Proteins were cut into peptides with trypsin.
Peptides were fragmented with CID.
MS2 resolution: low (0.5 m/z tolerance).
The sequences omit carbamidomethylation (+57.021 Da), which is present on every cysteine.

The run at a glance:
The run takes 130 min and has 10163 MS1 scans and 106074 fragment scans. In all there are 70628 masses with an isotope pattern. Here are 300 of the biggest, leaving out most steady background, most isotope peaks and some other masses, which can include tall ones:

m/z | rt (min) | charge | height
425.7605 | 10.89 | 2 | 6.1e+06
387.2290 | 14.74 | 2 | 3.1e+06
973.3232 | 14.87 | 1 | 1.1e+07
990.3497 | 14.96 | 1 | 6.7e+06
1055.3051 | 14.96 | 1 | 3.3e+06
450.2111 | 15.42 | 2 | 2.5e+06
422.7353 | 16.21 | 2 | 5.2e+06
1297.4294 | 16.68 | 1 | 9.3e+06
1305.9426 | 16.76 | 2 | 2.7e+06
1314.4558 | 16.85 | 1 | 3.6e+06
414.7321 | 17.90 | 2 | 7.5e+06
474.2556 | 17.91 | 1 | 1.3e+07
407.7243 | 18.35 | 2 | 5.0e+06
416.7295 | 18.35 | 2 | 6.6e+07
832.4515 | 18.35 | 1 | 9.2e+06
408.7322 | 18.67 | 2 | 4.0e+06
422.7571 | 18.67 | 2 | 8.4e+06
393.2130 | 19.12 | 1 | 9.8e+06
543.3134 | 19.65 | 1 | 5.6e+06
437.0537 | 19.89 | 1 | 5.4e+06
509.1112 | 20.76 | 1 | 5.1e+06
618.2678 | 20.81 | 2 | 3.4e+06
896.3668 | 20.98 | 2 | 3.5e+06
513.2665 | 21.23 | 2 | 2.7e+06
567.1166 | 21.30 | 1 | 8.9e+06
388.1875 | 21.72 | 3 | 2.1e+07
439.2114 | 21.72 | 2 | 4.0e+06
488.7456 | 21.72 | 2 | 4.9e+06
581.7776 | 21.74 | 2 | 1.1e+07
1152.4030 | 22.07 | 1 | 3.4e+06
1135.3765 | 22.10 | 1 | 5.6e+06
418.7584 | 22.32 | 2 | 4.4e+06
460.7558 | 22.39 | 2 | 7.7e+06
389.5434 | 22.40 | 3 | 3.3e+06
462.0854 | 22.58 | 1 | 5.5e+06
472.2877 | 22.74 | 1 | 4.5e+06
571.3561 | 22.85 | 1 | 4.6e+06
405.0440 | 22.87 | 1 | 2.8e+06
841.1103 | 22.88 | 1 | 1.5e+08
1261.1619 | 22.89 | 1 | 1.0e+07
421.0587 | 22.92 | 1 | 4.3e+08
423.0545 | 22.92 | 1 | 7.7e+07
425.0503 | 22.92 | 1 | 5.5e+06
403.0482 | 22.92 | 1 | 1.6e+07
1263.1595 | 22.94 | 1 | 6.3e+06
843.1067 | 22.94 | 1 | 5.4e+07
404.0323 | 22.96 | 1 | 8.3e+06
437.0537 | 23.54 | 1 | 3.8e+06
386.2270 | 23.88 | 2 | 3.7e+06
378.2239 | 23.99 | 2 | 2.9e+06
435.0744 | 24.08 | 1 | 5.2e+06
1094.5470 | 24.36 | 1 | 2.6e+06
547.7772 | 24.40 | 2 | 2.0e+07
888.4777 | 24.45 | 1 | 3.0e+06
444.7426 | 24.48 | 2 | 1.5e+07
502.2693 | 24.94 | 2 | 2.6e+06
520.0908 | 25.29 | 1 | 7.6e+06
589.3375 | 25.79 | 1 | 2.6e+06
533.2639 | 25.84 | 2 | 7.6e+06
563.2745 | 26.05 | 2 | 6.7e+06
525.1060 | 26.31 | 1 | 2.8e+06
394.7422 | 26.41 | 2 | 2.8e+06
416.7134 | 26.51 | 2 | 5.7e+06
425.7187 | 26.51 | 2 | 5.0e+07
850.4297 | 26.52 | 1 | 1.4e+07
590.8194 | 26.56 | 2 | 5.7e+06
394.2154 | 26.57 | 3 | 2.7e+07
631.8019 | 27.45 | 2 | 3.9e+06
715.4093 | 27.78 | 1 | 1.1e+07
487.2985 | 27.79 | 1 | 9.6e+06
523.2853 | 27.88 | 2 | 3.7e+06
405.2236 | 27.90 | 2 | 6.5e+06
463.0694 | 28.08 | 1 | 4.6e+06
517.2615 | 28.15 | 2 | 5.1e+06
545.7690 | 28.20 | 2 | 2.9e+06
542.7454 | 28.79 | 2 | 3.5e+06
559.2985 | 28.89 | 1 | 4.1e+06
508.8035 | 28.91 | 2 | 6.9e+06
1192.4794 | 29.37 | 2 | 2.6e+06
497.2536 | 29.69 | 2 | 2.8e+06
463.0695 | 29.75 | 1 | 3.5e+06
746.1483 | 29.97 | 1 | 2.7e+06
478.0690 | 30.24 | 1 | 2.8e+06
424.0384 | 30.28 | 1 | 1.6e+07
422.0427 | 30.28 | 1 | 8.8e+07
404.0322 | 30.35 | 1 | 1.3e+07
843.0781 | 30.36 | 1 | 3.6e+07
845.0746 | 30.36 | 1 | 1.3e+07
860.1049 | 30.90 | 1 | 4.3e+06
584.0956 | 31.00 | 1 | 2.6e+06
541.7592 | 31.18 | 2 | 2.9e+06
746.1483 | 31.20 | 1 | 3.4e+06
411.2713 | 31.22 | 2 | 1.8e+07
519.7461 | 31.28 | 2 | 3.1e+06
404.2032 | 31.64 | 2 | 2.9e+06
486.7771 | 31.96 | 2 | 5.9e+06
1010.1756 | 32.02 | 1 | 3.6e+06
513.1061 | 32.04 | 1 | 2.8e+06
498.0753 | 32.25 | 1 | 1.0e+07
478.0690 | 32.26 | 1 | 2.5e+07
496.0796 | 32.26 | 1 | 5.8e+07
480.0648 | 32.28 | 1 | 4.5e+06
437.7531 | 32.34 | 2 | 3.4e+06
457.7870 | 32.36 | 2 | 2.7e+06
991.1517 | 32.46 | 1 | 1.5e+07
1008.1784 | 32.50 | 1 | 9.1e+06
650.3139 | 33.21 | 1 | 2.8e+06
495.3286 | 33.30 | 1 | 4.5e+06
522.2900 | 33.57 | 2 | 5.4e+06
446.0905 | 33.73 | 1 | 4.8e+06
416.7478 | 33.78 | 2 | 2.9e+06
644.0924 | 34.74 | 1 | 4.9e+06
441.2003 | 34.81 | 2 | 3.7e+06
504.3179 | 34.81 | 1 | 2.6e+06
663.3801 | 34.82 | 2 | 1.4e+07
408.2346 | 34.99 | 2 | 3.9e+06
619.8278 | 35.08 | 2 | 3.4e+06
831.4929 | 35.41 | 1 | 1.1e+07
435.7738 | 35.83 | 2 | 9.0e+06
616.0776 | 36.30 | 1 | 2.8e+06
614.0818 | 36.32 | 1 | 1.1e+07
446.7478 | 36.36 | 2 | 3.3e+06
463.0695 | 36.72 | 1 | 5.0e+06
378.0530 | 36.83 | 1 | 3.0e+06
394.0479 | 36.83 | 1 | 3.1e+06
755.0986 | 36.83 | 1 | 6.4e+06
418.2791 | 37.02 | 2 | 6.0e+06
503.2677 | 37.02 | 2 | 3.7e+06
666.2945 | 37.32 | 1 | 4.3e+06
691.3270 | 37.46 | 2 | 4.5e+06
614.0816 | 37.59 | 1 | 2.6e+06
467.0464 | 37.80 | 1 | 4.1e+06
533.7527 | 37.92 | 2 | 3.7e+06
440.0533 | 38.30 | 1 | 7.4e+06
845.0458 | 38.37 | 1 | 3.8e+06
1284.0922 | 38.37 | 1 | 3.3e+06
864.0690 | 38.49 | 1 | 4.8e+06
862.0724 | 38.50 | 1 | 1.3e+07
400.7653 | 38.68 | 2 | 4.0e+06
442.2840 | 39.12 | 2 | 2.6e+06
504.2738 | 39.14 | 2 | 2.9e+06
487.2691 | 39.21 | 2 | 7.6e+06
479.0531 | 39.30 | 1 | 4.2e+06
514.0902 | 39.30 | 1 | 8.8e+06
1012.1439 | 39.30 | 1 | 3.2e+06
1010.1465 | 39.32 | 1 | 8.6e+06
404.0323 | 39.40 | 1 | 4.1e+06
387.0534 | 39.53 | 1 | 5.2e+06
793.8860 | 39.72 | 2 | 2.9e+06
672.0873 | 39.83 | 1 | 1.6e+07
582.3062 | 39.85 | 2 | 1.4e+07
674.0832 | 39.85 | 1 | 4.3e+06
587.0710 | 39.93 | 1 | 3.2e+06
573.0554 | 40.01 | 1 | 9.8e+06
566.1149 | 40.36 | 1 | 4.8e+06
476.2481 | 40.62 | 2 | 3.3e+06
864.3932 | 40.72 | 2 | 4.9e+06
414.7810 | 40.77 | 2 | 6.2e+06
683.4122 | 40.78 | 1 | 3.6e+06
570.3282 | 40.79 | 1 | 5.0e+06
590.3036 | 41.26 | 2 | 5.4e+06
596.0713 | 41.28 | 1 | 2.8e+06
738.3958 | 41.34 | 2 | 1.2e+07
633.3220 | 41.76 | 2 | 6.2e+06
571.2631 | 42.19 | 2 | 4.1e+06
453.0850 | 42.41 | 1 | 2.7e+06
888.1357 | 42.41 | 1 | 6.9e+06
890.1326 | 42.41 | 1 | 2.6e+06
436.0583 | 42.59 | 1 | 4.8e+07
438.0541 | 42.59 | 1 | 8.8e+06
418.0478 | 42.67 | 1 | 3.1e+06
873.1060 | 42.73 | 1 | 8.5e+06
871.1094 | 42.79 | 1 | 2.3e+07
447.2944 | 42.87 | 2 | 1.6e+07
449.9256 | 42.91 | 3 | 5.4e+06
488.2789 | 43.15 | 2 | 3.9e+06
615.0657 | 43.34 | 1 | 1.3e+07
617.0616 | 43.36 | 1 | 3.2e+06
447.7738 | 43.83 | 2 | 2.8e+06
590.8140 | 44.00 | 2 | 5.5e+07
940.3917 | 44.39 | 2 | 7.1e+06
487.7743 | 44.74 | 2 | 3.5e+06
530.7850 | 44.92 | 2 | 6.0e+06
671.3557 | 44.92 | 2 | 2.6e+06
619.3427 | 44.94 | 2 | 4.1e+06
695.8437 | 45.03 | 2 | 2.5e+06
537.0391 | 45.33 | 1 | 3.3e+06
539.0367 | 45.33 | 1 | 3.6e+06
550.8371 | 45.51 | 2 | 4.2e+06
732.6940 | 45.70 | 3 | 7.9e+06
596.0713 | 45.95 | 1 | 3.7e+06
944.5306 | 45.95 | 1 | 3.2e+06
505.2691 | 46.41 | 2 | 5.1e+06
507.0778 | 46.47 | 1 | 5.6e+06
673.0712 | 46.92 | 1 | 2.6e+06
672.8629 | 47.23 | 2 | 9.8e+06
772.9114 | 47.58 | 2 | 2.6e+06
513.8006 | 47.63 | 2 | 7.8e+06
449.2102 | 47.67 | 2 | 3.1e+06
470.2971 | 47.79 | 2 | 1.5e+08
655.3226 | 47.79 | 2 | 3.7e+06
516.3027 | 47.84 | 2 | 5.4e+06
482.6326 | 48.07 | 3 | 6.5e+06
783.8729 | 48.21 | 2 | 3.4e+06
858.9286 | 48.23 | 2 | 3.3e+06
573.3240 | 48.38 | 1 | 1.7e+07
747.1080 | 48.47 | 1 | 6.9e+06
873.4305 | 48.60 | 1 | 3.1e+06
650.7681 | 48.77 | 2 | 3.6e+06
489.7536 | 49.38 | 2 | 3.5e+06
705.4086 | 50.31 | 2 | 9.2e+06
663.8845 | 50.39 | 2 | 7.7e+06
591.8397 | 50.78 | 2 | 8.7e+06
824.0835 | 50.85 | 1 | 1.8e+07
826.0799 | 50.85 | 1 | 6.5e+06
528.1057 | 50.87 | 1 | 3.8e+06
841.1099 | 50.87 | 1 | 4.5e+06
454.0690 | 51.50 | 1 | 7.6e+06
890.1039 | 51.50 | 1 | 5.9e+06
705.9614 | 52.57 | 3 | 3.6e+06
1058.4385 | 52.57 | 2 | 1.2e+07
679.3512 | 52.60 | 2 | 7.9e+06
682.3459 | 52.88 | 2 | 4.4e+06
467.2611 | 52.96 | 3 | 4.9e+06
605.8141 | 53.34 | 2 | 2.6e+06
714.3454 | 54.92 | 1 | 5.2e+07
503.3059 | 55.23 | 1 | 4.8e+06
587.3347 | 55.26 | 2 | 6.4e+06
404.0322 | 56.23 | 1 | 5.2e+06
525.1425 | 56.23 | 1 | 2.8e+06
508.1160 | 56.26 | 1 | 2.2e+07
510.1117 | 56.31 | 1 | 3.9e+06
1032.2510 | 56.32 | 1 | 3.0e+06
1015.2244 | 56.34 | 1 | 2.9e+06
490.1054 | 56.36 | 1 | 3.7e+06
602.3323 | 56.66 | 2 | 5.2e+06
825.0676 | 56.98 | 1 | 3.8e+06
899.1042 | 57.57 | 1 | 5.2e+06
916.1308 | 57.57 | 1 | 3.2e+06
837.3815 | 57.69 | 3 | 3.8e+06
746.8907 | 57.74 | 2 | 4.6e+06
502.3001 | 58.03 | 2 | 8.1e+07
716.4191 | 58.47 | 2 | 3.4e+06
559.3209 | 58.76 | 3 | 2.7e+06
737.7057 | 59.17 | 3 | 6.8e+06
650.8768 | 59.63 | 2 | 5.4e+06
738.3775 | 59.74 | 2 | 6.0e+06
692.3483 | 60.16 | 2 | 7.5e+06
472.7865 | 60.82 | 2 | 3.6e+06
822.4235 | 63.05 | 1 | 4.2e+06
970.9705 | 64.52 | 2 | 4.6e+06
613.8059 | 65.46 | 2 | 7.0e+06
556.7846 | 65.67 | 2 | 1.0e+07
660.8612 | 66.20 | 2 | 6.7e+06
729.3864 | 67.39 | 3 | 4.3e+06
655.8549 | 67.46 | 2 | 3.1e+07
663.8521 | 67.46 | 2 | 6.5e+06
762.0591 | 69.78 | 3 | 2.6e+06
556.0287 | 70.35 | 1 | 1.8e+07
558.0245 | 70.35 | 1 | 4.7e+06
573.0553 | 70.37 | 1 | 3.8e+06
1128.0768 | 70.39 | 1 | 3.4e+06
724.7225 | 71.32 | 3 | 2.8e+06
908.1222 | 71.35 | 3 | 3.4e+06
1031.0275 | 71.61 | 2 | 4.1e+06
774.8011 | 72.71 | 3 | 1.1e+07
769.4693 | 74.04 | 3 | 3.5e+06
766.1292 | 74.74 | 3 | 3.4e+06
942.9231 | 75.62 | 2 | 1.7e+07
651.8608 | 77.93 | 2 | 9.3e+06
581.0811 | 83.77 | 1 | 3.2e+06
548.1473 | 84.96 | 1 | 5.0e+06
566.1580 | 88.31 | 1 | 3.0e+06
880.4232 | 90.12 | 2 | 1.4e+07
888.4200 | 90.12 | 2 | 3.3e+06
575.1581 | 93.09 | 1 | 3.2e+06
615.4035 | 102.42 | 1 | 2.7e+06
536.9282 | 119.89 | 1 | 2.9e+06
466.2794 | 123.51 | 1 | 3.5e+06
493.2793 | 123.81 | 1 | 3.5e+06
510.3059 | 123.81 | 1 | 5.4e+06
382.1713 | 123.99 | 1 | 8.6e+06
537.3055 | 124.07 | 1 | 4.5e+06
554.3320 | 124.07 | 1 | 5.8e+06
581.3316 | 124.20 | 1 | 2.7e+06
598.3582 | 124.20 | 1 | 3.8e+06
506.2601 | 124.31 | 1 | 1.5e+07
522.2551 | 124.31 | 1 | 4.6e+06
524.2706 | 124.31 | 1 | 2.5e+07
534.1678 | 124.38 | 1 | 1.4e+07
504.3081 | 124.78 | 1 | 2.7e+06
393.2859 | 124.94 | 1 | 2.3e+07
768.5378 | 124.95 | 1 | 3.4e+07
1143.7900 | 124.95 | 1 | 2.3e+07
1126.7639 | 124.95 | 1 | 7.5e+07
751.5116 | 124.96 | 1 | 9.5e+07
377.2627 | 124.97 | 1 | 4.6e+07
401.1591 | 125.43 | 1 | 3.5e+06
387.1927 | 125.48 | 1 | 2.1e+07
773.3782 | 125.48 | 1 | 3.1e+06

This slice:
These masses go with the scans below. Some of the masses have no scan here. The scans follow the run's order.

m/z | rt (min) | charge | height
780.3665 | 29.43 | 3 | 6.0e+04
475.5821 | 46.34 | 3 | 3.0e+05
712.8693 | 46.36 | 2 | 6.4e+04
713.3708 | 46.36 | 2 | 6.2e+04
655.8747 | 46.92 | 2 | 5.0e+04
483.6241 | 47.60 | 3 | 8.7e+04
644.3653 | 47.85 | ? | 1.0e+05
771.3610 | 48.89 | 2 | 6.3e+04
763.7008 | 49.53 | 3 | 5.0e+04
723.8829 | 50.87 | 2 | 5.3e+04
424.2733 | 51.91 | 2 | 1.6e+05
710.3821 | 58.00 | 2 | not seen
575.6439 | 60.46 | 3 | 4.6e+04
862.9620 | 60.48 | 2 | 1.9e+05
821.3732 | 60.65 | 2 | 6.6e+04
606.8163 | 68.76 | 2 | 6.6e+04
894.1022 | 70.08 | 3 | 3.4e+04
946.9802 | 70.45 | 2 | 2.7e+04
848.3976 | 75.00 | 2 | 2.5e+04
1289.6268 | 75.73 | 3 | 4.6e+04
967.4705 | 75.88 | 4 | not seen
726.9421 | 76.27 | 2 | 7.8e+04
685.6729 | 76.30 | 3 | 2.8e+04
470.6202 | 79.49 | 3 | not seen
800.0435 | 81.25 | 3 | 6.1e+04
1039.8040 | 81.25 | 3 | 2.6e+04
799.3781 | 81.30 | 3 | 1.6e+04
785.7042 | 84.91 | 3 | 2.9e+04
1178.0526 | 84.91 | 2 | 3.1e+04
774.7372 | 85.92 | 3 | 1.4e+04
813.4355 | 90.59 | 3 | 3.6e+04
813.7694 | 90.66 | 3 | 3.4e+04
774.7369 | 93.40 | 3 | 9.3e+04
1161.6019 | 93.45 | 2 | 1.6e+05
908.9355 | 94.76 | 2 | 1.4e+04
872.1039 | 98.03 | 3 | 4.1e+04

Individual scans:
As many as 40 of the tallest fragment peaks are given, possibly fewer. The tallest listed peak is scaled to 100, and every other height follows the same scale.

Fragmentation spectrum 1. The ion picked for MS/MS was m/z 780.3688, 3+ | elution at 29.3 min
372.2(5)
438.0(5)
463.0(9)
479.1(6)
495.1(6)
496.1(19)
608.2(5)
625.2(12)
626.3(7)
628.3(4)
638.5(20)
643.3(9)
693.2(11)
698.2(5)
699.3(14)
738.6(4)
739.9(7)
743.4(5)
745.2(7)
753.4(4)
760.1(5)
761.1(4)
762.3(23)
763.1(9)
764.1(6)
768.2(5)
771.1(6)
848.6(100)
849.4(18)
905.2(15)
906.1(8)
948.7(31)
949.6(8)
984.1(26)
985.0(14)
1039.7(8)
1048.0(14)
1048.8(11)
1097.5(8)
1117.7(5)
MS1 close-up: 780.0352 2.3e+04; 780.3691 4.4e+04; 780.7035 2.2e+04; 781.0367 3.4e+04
Best hit: NEQASIPEGEGDQSQAPERPAK isolated at M+1 (90%)
Peak annotations: 768.2 y7, 848.6 y16++, 905.2 y17++, 948.7 y18++, 984.1 y19++, 1048.0 y20++, 699.3 y20+++, 372.2 b3, 643.3 b6, 625.2 b6-H2O

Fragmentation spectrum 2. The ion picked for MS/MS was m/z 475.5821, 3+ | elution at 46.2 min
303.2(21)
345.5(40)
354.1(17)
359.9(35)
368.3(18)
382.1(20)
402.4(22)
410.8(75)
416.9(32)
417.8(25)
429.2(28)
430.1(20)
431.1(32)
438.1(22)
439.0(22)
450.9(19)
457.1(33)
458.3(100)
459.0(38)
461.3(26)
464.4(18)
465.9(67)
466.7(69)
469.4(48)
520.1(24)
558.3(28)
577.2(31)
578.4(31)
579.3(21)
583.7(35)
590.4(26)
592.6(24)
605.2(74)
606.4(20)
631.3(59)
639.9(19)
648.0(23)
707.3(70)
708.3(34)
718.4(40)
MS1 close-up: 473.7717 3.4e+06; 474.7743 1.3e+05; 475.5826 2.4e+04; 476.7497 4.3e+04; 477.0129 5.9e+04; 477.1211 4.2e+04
Best hit: WHAPLIDNPAYK (90%)
Peak annotations: 707.3 y6, 354.1 y6++, 410.8 y7++, 605.2 b5, 303.2 b5++, 718.4 b6, 359.9 b6++, 558.3 b10++, 639.9 b11++, 461.3 y4-NH3, 708.3 y6 M+1

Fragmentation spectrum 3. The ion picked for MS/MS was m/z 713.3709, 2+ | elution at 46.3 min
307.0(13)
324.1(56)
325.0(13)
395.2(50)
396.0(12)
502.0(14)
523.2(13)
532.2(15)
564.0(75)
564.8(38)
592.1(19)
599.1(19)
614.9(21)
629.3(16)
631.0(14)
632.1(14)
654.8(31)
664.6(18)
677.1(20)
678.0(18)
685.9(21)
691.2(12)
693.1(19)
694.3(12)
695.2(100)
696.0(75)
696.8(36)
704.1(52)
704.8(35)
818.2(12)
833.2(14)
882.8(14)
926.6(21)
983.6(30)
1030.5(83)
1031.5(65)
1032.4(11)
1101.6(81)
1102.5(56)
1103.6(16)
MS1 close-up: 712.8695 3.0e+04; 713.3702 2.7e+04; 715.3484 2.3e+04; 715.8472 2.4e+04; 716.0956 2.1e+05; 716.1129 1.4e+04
Best hit: WHAPLIDNPAYK isolated at M+1 (70%)
Peak annotations: 1030.5 y9, 1101.6 y10, 324.1 b2, 395.2 b3, 833.2 b7, 307.0 b2-NH3, 704.1 parent-H2O++, 704.8 parent-NH3++, 396.0 b3 M+1, 1031.5 y9 M+1, 1102.5 y10 M+1

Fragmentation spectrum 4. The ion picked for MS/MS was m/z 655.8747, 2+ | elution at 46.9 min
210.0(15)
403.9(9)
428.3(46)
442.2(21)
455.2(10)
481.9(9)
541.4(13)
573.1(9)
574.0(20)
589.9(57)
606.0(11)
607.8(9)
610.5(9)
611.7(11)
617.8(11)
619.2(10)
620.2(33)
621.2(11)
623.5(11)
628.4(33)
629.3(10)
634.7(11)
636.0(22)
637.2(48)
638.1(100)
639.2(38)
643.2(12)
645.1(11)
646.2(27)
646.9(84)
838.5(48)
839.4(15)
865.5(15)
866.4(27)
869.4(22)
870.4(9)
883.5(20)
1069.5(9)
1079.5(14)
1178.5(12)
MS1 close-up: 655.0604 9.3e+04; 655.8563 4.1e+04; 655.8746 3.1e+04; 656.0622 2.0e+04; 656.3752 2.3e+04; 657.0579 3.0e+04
Best hit: LNTGSPITVPVGR (90%)
Peak annotations: 428.3 y4, 628.4 y6, 838.5 y8, 883.5 b9, 1079.5 b11, 455.2 b5-H2O, 865.5 b9-H2O, 866.4 b9-NH3, 646.9 parent-H2O++, 629.3 y6 M+1, 839.4 y8 M+1

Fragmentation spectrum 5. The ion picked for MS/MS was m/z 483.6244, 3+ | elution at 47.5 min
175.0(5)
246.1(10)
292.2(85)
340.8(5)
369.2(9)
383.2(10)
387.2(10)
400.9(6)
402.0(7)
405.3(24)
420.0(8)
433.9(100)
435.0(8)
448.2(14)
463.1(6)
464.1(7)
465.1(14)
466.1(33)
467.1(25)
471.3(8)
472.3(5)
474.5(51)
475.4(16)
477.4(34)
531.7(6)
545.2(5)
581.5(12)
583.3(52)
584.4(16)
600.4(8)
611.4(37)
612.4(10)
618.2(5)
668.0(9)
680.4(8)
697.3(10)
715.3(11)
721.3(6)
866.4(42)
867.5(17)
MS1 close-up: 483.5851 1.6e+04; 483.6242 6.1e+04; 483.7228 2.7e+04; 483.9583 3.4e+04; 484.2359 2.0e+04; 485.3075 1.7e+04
Best hit: ALRPELGEPVVLR (99%)
Peak annotations: 175.0 y1, 387.2 y3, 583.3 y5, 292.2 y5++, 680.4 b6, 340.8 b6++, 866.4 b8, 433.9 b8++, 531.7 b10++, 581.5 b11++, 369.2 b7++ or y3-H2O, 584.4 y5 M+1, 867.5 b8 M+1

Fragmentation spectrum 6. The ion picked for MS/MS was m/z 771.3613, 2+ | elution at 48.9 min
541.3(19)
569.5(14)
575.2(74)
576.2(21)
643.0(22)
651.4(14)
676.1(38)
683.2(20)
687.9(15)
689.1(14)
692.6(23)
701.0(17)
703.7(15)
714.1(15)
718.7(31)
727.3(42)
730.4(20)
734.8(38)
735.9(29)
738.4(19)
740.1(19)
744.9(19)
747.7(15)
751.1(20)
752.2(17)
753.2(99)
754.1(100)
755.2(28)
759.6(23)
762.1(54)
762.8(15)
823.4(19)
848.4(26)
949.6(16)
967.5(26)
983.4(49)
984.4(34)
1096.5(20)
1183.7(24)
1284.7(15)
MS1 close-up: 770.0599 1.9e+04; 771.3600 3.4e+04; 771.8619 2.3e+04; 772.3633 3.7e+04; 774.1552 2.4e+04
Best hit: SAVTSLCFTPDSEK (99%)
Peak annotations: 575.2 y5, 676.1 y6, 823.4 y7, 983.4 y8, 1096.5 y9, 1183.7 y10, 1284.7 y11, 643.0 y11++, 692.6 y12++, 967.5 b9, 541.3 b6-H2O, 848.4 b8-H2O, 762.1 parent-H2O++, 576.2 y5 M+1, 984.4 y8 M+1

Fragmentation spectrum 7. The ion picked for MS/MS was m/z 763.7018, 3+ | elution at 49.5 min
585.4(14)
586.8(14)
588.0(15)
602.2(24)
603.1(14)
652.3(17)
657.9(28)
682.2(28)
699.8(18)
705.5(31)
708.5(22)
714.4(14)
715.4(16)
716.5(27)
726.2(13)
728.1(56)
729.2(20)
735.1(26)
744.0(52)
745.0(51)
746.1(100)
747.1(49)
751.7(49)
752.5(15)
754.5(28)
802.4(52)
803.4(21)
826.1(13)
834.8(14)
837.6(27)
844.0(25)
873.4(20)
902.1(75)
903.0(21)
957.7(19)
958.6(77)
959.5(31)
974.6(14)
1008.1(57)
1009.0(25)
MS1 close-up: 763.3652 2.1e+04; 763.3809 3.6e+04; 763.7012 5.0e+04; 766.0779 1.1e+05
Best hit: SSVVIEEIQEDEKPVDDNSR isolated at M+1 (99%)
Peak annotations: 802.4 y7, 588.0 y10++, 652.3 y11++, 837.6 y14++, 902.1 y15++, 958.6 y16++, 1008.1 y17++, 744.0 b13++, 705.5 y6 or y18+++, 803.4 y7 M+1

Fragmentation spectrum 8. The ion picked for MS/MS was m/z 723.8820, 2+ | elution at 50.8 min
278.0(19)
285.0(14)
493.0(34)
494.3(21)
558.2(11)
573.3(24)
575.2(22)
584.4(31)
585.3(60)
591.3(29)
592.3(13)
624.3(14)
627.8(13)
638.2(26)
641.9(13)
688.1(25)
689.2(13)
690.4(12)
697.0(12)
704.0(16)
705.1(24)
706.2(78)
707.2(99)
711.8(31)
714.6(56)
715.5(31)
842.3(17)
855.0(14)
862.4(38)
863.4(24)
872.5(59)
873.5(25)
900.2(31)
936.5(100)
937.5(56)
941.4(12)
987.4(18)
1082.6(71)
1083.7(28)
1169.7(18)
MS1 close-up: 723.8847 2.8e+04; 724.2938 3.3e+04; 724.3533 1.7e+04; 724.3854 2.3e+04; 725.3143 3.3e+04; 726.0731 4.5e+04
Best hit: NYSPLPSINNSIK (99%)
Peak annotations: 872.5 y8, 493.0 y9++, 1082.6 y10, 1169.7 y11, 585.3 y11++, 278.0 b2, 558.2 b5-NH3 or y5-NH3, 575.2 b5 or y5, 714.6 parent-H2O++, 873.5 y8 M+1, 1083.7 y10 M+1

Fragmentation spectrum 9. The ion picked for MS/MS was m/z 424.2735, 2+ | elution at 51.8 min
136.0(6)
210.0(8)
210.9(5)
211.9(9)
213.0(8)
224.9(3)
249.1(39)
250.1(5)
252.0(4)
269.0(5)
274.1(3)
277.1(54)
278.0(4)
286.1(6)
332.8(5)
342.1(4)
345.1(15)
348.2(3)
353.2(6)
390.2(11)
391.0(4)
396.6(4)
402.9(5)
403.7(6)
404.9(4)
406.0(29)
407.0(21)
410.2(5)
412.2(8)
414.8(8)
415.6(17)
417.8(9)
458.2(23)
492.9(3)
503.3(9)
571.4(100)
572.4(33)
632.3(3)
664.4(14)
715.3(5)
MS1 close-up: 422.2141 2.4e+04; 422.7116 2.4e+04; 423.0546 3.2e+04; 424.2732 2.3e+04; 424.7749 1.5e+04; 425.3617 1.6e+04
Best hit: YLLLAVR (90%)
Peak annotations: 274.1 y2, 345.1 y3, 458.2 y4, 571.4 y5, 277.1 b2, 390.2 b3, 503.3 b4, 249.1 a2, 572.4 y5 M+1

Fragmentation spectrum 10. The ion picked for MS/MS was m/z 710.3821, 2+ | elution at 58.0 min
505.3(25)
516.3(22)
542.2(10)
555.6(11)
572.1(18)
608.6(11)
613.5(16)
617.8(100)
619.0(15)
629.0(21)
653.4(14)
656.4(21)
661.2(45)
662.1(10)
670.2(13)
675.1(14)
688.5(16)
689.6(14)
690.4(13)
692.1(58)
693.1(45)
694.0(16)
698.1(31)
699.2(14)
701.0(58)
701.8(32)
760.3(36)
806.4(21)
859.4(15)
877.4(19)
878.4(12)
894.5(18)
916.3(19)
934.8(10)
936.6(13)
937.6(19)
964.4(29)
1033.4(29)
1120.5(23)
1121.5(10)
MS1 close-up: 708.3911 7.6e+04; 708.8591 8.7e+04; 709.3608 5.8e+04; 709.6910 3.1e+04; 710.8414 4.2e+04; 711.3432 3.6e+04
Best hit: LVDTLAGDTLLCK isolated at M+1 (30%)
Peak annotations: 806.4 y7, 877.4 y8, 542.2 b5, 613.5 b6, 670.2 b7, 516.3 y4-NH3, 859.4 y8-H2O, 701.0 parent-H2O++, 878.4 y8 M+1

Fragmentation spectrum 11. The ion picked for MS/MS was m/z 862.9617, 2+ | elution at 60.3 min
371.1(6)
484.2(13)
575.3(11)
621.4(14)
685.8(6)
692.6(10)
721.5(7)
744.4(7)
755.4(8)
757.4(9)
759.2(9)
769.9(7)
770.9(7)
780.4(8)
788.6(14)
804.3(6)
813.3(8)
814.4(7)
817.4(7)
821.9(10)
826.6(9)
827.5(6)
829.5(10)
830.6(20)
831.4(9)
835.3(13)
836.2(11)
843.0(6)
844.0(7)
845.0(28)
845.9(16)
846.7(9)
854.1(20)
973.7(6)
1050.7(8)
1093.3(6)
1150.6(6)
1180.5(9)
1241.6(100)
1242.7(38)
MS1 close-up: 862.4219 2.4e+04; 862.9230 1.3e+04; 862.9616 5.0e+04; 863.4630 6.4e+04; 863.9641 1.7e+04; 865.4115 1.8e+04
Best hit: VLAAEPGNLTALDVADR (99%)
Peak annotations: 575.3 y5, 759.2 y7, 973.7 y9, 1241.6 y12, 621.4 y12++, 685.8 y13++, 721.5 y14++, 757.4 y15++, 813.3 y16++, 484.2 b5, 1150.6 b12, 854.1 parent-H2O++, 1242.7 y12 M+1

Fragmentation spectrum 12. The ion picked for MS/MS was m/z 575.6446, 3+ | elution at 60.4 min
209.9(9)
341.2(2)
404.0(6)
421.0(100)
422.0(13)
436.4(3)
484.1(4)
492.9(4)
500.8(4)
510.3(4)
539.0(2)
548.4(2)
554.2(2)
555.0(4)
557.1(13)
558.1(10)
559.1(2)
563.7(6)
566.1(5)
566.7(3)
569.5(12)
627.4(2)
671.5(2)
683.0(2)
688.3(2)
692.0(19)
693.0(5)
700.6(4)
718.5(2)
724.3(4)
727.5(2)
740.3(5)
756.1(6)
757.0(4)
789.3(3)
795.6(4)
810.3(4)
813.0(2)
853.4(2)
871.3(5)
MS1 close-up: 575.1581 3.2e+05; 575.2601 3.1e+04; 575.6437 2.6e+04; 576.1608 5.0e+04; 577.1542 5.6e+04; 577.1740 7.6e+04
Best hit: VLAAEPGNLTALDVADR (90%)
Peak annotations: 688.3 y6, 683.0 b14++, 557.1 y5-H2O

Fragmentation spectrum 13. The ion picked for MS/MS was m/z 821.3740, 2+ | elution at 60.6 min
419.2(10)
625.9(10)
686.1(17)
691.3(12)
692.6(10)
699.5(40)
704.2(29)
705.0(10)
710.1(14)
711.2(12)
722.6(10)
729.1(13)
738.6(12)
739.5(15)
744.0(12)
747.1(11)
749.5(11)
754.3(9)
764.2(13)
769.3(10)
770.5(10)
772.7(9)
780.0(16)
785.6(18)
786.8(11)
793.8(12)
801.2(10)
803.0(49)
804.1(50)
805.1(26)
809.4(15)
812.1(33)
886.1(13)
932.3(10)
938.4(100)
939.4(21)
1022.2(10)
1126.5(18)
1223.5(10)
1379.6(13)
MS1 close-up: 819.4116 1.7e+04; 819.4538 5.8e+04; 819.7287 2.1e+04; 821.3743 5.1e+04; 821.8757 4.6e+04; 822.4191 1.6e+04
Best hit: AISDEGMPMYQRPF (99%)
Peak annotations: 419.2 y3, 938.4 y7, 1126.5 y9, 704.2 b7, 801.2 b8, 932.3 b9, 1223.5 b11, 1379.6 b12, 812.1 parent-H2O++, 939.4 y7 M+1

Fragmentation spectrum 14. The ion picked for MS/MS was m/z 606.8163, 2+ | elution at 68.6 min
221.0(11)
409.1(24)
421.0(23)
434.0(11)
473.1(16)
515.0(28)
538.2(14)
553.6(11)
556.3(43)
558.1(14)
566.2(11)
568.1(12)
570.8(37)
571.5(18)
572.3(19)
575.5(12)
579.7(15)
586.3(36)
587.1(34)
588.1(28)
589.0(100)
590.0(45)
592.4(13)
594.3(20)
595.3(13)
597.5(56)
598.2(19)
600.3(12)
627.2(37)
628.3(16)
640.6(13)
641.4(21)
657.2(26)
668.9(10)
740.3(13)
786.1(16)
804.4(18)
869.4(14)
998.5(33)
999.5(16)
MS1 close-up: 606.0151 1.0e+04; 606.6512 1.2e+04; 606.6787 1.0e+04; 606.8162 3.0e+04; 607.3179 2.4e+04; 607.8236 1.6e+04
Best hit: TLEEIAFSFR (99%)
Peak annotations: 409.1 y3, 556.3 y4, 627.2 y5, 740.3 y6, 869.4 y7, 998.5 y8, 473.1 b4, 586.3 b5, 657.2 b6, 804.4 b7, 538.2 y4-H2O, 597.5 parent-H2O++, 628.3 y5 M+1, 999.5 y8 M+1

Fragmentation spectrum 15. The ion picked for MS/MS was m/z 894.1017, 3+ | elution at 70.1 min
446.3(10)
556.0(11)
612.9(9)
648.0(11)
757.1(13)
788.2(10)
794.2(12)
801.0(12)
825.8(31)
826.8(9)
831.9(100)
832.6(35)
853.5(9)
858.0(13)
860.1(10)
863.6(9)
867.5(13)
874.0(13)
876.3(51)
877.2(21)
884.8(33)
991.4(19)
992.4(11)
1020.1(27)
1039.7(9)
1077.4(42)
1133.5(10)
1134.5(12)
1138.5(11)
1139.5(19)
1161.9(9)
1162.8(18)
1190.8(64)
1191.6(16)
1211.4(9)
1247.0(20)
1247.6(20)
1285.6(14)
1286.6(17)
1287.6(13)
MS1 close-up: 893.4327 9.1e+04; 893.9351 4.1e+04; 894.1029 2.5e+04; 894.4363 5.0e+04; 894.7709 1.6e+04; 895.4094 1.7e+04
Best hit: SVLGGLDNTYFVGNAPMAHMVTEQK isolated at M+1 (90%)
Peak annotations: 757.1 y14++, 1077.4 y19++, 1133.5 y20++, 1161.9 y21++, 1190.8 y22++, 1247.0 y23++, 831.9 y23+++, 1138.5 b22++, 860.1 b17-H2O++, 794.2 y22+++ or b16-H2O++

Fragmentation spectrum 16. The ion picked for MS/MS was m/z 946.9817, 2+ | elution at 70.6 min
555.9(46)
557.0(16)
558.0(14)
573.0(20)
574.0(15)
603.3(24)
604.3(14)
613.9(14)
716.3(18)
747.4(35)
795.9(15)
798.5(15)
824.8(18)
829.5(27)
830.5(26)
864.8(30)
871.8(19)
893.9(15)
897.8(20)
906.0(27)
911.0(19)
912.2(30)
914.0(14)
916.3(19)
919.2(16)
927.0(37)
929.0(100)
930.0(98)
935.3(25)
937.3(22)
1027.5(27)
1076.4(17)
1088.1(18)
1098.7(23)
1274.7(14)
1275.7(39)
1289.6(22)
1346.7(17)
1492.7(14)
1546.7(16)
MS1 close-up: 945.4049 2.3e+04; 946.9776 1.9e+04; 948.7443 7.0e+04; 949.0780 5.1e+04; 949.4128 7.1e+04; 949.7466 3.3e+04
Best hit: GGDAVFAGDSSVLLSAVGNR isolated at M+1 (70%)
Peak annotations: 603.3 y6, 716.3 y7, 829.5 y8, 1274.7 y13, 1492.7 y15, 747.4 y15++, 1289.6 b14, 1546.7 b17, 937.3 parent-H2O++

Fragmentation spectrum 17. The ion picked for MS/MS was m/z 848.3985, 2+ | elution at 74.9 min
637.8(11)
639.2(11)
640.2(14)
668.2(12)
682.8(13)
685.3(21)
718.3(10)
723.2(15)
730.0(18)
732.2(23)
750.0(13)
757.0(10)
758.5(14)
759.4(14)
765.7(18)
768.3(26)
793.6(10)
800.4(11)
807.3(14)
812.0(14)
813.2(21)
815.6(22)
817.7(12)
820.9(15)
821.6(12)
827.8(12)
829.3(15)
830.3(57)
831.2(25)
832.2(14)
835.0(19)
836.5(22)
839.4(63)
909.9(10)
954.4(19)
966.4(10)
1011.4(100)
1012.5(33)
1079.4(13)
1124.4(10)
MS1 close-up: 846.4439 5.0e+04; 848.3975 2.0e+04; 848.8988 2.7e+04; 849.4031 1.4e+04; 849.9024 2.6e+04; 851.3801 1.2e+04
Best hit: YFFNIGSVESFEEK (90%)
Peak annotations: 639.2 y5, 768.3 y6, 954.4 y8, 1011.4 y9, 1124.4 y10, 685.3 b5, 829.3 b7, 668.2 b5-NH3, 839.4 parent-H2O++, 1012.5 y9 M+1

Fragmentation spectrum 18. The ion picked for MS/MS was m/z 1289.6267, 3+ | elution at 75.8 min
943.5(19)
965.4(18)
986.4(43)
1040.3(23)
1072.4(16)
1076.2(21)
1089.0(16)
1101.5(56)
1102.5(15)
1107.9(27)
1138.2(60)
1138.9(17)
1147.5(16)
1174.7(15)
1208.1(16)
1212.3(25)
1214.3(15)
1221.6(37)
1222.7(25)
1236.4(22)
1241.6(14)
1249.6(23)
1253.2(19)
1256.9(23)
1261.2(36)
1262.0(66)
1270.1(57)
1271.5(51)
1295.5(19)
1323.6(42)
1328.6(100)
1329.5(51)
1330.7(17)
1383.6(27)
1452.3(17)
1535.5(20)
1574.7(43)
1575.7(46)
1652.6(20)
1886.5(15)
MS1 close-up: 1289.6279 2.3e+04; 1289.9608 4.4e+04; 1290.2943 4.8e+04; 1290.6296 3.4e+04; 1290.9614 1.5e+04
Best hit: VPIPNTNTQGAQSDNDPNNTTIFVGGLDPNVTEDALK (90%)
Peak annotations: 986.4 y9, 1101.5 y10, 1271.5 y12, 1328.6 y13, 1574.7 y15, 1107.9 y21++, 1323.6 y25++, 965.4 b9, 1221.6 b12, 1652.6 b16, 1040.3 b20++, 1147.5 b22++, 1270.1 b24++, 1383.6 b27++, 1138.2 b22-H2O++, 1261.2 b24-H2O++, 1102.5 y10 M+1, 1329.5 y13 M+1, 1575.7 y15 M+1

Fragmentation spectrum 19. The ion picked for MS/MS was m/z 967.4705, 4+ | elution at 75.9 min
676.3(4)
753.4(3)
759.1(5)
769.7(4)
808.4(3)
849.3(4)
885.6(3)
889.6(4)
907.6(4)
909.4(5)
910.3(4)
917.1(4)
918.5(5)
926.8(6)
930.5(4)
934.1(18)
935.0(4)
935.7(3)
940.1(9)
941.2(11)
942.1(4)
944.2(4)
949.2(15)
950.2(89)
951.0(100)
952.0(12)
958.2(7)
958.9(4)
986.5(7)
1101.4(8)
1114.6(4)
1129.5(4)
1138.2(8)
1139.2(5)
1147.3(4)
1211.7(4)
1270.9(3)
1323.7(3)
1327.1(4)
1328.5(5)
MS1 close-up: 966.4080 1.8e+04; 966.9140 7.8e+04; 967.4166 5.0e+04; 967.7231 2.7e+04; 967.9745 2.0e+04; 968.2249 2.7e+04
The same neutral mass as scan 18, at another charge and at about the same time. Shared peaks include that scan's y9, y10 and y25++.
Best hit: VPIPNTNTQGAQSDNDPNNTTIFVGGLDPNVTEDALK (60%)
Peak annotations: 676.3 y6, 986.5 y9, 1101.4 y10, 1323.7 y25++, 1327.1 b26++

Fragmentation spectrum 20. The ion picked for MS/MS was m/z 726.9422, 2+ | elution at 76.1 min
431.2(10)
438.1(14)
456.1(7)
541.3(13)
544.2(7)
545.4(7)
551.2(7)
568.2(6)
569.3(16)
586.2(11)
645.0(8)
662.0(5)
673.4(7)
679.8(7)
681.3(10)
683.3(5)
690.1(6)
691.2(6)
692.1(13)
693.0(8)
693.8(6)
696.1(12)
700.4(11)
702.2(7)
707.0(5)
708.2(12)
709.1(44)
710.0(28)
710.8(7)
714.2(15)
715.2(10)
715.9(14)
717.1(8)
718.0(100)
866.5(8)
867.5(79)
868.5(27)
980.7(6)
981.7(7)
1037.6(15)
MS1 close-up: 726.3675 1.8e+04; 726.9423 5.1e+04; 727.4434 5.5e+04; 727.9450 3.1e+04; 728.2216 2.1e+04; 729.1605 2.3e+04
Best hit: QSLSGIPLLILGNK (90%)
Peak annotations: 431.2 y4, 544.2 y5, 867.5 y8, 980.7 y9, 1037.6 y10, 586.2 b6, 683.3 b7, 456.1 b5-NH3, 568.2 b6-H2O, 569.3 b6-NH3, 718.0 parent-H2O++, 868.5 y8 M+1

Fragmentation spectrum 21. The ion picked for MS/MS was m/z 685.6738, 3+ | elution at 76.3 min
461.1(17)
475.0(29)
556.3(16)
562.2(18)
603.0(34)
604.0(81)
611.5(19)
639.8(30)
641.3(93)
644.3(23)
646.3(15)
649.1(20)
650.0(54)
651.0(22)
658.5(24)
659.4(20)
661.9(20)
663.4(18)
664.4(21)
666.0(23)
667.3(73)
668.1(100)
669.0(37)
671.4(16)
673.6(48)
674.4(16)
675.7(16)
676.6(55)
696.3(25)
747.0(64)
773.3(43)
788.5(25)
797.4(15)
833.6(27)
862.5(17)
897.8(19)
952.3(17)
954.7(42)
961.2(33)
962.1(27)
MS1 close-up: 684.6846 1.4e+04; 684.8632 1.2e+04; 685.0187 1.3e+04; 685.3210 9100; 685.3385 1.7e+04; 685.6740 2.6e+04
Best hit: HYDPLFPFGFGLTTEAKN isolated at M+1 (60%); else HYDPLFPFGFGLTTEANK isolated at M+1 (30%)
Peak annotations for the leading candidate: 461.1 y4, 562.2 y5, 663.4 y6, 833.6 y8, 641.3 y12++, 773.3 b6, 611.5 b10++, 639.8 b11++, 696.3 b12++, 747.0 b13++, 797.4 b14++, 897.8 b16++, 646.3 y6-NH3, 788.5 b14-H2O++

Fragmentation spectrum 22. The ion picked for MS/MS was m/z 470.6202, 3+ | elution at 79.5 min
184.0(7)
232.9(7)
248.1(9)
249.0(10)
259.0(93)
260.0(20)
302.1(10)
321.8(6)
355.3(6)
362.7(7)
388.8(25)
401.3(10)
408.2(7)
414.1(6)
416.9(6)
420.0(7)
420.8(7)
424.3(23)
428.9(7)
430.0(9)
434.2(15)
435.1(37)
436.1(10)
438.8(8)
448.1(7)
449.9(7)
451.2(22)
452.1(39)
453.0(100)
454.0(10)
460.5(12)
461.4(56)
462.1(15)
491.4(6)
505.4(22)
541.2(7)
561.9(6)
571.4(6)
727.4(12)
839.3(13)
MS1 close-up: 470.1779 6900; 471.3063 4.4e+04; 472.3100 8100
Best hit: LENALVQAVALLR (90%)
Peak annotations: 401.3 y3, 571.4 y5, 321.8 y6++, 435.1 y8++, 541.2 b5, 839.3 b8, 505.4 b10++, 561.9 b11++

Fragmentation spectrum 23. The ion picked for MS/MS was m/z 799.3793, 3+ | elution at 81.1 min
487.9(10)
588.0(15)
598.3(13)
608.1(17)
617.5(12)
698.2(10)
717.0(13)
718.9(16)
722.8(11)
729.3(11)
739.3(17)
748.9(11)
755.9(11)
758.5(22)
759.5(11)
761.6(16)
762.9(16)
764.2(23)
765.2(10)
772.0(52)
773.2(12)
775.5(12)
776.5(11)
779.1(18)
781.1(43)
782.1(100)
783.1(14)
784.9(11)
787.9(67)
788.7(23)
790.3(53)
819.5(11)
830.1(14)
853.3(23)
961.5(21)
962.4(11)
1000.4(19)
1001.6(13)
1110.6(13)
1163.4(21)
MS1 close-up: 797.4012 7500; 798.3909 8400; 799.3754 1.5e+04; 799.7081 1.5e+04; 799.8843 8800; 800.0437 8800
Best hit: FNIVSPGADMTVYFPYTETDK isolated at M+1 (90%)
Peak annotations: 853.3 y7, 1000.4 y8, 1163.4 y9, 961.5 y17++, 772.0 b14++, 762.9 b14-H2O++, 698.2 b13++ or b7-NH3

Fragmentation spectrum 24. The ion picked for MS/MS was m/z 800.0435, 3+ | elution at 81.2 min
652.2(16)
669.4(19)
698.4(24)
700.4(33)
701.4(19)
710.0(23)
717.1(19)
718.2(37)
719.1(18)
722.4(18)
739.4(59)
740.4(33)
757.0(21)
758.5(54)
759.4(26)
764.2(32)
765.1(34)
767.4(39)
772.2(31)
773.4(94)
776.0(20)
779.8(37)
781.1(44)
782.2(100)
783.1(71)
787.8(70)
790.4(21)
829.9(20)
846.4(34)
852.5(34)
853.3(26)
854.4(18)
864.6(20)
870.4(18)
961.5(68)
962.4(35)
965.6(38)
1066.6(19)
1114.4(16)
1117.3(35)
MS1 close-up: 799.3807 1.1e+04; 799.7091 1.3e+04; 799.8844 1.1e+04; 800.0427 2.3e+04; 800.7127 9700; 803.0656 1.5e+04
Best hit: VCCLSILDPGDSDIISTTTTTQ isolated at M+1 (90%)
Peak annotations: 652.2 y6, 739.4 y7, 852.5 y8, 965.6 y9, 846.4 b7, 961.5 b8, 717.1 b13++, 773.4 b14++, 829.9 b15++, 722.4 y7-NH3, 864.6 b16-H2O++, 1066.6 b20-H2O++, 740.4 y7 M+1, 962.4 b8 M+1

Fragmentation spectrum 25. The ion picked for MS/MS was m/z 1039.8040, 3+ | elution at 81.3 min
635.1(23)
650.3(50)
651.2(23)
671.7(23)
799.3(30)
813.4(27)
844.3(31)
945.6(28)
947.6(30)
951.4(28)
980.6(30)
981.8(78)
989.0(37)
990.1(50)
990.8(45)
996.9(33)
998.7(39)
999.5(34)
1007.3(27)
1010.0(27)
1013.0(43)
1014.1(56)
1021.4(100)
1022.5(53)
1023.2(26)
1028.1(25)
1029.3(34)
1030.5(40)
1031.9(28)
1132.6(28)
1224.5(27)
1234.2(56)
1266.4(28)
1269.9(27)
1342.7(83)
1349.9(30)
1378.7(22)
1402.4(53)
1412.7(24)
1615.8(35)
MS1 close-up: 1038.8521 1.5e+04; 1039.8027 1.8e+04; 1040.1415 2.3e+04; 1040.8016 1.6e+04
Best hit: ILGPDVQEVDYISWVCDQDAYACSGQK isolated at M+1 (90%)
Peak annotations: 650.3 y6, 813.4 y7, 1402.4 y12, 844.3 y14++, 951.4 b9, 1342.7 b12, 1615.8 b14, 1234.2 b21++, 1269.9 b22++, 1349.9 b23++, 1224.5 y11-H2O, 799.3 b14-H2O++, 1412.7 b25-H2O++ or b13-NH3, 651.2 y6 M+1

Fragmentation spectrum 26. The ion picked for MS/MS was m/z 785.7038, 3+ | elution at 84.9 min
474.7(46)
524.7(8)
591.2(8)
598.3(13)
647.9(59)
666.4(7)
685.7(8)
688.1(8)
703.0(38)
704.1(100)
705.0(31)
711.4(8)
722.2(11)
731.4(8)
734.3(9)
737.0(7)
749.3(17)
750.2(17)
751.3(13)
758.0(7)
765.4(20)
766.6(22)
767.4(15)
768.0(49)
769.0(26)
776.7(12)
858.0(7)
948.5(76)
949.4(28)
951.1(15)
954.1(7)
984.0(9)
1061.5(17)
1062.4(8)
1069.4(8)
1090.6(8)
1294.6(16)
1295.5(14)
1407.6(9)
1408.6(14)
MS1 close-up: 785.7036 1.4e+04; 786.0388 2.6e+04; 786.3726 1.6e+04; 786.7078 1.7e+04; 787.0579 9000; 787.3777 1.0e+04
Best hit: FLQMSDDNPFVIPEMDSTLR (90%)
Peak annotations: 591.2 y5, 948.5 y8, 474.7 y8++, 1061.5 y9, 703.0 y12++, 524.7 b9++, 598.3 b10++, 1294.6 b11, 647.9 b11++, 1407.6 b12, 704.1 b12++, 722.2 y6 or b6, 984.0 y17++ or b17++, 949.4 y8 M+1, 1062.4 y9 M+1, 1295.5 b11 M+1

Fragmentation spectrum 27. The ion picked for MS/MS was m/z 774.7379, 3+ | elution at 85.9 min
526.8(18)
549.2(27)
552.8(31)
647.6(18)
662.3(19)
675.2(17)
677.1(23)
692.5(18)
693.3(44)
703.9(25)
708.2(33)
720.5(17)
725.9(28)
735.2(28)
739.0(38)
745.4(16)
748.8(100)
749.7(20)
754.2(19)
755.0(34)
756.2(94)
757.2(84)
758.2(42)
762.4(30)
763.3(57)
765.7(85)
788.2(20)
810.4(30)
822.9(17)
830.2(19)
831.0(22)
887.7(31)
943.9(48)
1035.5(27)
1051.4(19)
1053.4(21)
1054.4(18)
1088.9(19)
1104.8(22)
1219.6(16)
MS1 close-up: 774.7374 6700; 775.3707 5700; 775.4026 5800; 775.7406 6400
Best hit: NPNPVPIPLVDIDYLIDSDGR (60%)
Peak annotations: 549.2 y5, 662.3 y6, 1053.4 y9, 1104.8 y20++, 693.3 b13++, 831.0 b15++, 887.7 b16++, 1035.5 y9-H2O, 765.7 b14-H2O++

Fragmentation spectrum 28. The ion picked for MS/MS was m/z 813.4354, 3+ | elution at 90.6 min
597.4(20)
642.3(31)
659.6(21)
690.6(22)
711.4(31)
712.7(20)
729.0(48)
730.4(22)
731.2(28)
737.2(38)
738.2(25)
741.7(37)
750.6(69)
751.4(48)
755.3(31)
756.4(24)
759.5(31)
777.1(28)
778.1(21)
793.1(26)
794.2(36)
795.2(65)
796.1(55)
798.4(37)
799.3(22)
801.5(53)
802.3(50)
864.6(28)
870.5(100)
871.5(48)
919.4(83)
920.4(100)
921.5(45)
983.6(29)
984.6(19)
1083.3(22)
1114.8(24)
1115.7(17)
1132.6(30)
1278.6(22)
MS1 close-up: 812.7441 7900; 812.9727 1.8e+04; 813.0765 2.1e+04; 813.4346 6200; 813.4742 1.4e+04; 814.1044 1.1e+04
Best hit: AGATSTYASTDFILGLASNPLLVR (60%)
Peak annotations: 597.4 y5, 711.4 y6, 798.4 y7, 729.0 b15++, 864.6 b18++, 1083.3 b22++, 1132.6 b23++, 799.3 y7 M+1

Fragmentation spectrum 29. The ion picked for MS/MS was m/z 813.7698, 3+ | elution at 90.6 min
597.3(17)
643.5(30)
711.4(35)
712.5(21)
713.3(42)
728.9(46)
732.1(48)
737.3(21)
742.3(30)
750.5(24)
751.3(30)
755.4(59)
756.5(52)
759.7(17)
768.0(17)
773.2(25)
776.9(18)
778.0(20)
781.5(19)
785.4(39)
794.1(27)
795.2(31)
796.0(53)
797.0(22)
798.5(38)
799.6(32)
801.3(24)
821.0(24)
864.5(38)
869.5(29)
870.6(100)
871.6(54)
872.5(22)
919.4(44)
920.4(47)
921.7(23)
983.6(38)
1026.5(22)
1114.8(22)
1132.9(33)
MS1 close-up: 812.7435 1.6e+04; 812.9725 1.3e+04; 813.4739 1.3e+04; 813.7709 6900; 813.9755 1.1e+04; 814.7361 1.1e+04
Best hit: AGATSTYASTDFILGLASNPLLVR isolated at M+1 (60%)
Peak annotations: 597.3 y5, 711.4 y6, 798.5 y7, 869.5 y8, 728.9 b15++, 785.4 b16++, 821.0 b17++, 864.5 b18++, 1132.9 b23++, 781.5 y7-NH3, 1026.5 b11 or b21++, 712.5 y6 M+1

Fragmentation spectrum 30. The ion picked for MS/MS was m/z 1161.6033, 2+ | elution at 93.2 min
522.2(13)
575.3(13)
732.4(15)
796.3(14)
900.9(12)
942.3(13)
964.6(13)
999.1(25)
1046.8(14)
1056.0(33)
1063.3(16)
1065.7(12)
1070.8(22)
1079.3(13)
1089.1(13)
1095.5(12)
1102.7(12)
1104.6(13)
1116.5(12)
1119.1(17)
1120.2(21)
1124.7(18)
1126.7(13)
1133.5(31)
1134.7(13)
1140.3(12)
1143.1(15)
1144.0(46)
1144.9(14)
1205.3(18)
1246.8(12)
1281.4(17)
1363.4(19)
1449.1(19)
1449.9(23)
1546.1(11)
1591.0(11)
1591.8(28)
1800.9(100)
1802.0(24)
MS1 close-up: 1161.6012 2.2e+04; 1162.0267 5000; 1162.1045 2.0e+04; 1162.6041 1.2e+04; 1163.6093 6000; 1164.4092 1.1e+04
Best hit: NPNPVPIPLVDIDYLIDSDGR (90%)
Peak annotations: 1281.4 y11, 1591.0 y14, 796.3 y14++, 1800.9 y16, 900.9 y16++, 999.1 y18++, 1056.0 y19++, 1104.6 y20++, 522.2 b5, 732.4 b7, 942.3 b9, 1802.0 y16 M+1

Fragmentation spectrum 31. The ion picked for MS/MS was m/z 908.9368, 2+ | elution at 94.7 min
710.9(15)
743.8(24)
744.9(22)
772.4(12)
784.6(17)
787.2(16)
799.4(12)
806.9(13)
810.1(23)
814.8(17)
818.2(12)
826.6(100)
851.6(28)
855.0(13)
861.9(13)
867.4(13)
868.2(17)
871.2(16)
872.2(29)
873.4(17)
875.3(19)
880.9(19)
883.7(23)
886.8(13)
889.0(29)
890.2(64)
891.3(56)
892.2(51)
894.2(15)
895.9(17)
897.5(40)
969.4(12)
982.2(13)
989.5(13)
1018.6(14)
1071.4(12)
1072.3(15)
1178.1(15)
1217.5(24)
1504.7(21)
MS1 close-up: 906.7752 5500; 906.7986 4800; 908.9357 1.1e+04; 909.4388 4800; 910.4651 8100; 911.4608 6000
Best hit: WFGGNLASGGAAGASSLFF (75%)
Peak annotations: 799.4 y8, 1071.4 y12, 890.2 b9, 1217.5 b14, 1504.7 b17, 872.2 b9-H2O, 1072.3 b12-NH3, 873.4 b9-H2O M+1

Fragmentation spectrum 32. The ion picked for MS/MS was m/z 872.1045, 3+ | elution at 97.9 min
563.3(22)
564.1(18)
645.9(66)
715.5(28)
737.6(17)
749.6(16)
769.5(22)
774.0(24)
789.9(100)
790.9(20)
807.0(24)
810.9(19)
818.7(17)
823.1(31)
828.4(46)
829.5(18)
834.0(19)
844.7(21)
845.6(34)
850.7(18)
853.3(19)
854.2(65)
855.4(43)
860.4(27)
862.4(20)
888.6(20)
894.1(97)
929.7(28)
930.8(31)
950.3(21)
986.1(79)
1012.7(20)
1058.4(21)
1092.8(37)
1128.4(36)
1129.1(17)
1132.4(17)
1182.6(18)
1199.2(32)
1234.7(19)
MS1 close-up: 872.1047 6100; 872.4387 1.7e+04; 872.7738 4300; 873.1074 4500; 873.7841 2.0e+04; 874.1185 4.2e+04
Best hit: QFDLLGDVDNDDPTQLLAAAAAAAAK (60%)
Peak annotations: 715.5 y9, 828.4 y10, 749.6 y16++, 888.6 b8, 894.1 b16++, 950.3 b17++, 986.1 b18++, 1092.8 b21++, 1128.4 b22++, 1199.2 b24++, 1012.7 b19-H2O++, 860.4 a8, 1234.7 b25++ or y25-H2O++, 829.5 y10 M+1

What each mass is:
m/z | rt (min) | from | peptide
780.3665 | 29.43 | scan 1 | NEQASIPEGEGDQSQAPERPAK isolated at M+1
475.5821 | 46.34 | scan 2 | WHAPLIDNPAYK
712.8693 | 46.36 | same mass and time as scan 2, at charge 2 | WHAPLIDNPAYK
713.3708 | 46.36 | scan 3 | WHAPLIDNPAYK isolated at M+1 (uncertain)
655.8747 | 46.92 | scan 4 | LNTGSPITVPVGR
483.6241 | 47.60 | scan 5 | ALRPELGEPVVLR
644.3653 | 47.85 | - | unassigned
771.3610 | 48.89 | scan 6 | SAVTSLCFTPDSEK
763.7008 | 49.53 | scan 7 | SSVVIEEIQEDEKPVDDNSR isolated at M+1
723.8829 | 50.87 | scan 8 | NYSPLPSINNSIK
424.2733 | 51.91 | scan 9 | YLLLAVR
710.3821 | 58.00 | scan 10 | LVDTLAGDTLLCK isolated at M+1 (only a guess)
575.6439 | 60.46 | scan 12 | VLAAEPGNLTALDVADR
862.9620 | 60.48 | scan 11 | VLAAEPGNLTALDVADR
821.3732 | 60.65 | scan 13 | AISDEGMPMYQRPF
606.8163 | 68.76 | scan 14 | TLEEIAFSFR
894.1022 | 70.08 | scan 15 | SVLGGLDNTYFVGNAPMAHMVTEQK isolated at M+1
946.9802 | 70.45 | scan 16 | GGDAVFAGDSSVLLSAVGNR isolated at M+1 (uncertain)
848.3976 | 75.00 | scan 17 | YFFNIGSVESFEEK
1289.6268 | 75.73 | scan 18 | VPIPNTNTQGAQSDNDPNNTTIFVGGLDPNVTEDALK
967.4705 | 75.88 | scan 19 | VPIPNTNTQGAQSDNDPNNTTIFVGGLDPNVTEDALK (uncertain)
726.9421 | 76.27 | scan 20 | QSLSGIPLLILGNK
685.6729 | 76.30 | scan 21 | HYDPLFPFGFGLTTEAKN isolated at M+1 (uncertain)
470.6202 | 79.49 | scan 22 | LENALVQAVALLR
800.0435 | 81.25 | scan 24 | VCCLSILDPGDSDIISTTTTTQ isolated at M+1
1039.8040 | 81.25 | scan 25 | ILGPDVQEVDYISWVCDQDAYACSGQK isolated at M+1
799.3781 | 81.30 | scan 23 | FNIVSPGADMTVYFPYTETDK isolated at M+1
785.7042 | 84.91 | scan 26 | FLQMSDDNPFVIPEMDSTLR
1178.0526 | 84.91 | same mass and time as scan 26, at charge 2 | FLQMSDDNPFVIPEMDSTLR
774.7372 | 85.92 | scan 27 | NPNPVPIPLVDIDYLIDSDGR (uncertain)
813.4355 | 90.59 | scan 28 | AGATSTYASTDFILGLASNPLLVR (uncertain)
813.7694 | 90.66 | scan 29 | AGATSTYASTDFILGLASNPLLVR isolated at M+1 (uncertain)
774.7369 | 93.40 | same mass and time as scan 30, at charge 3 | NPNPVPIPLVDIDYLIDSDGR
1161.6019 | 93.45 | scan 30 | NPNPVPIPLVDIDYLIDSDGR
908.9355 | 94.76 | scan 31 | WFGGNLASGGAAGASSLFF (uncertain)
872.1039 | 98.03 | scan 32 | QFDLLGDVDNDDPTQLLAAAAAAAAK (uncertain)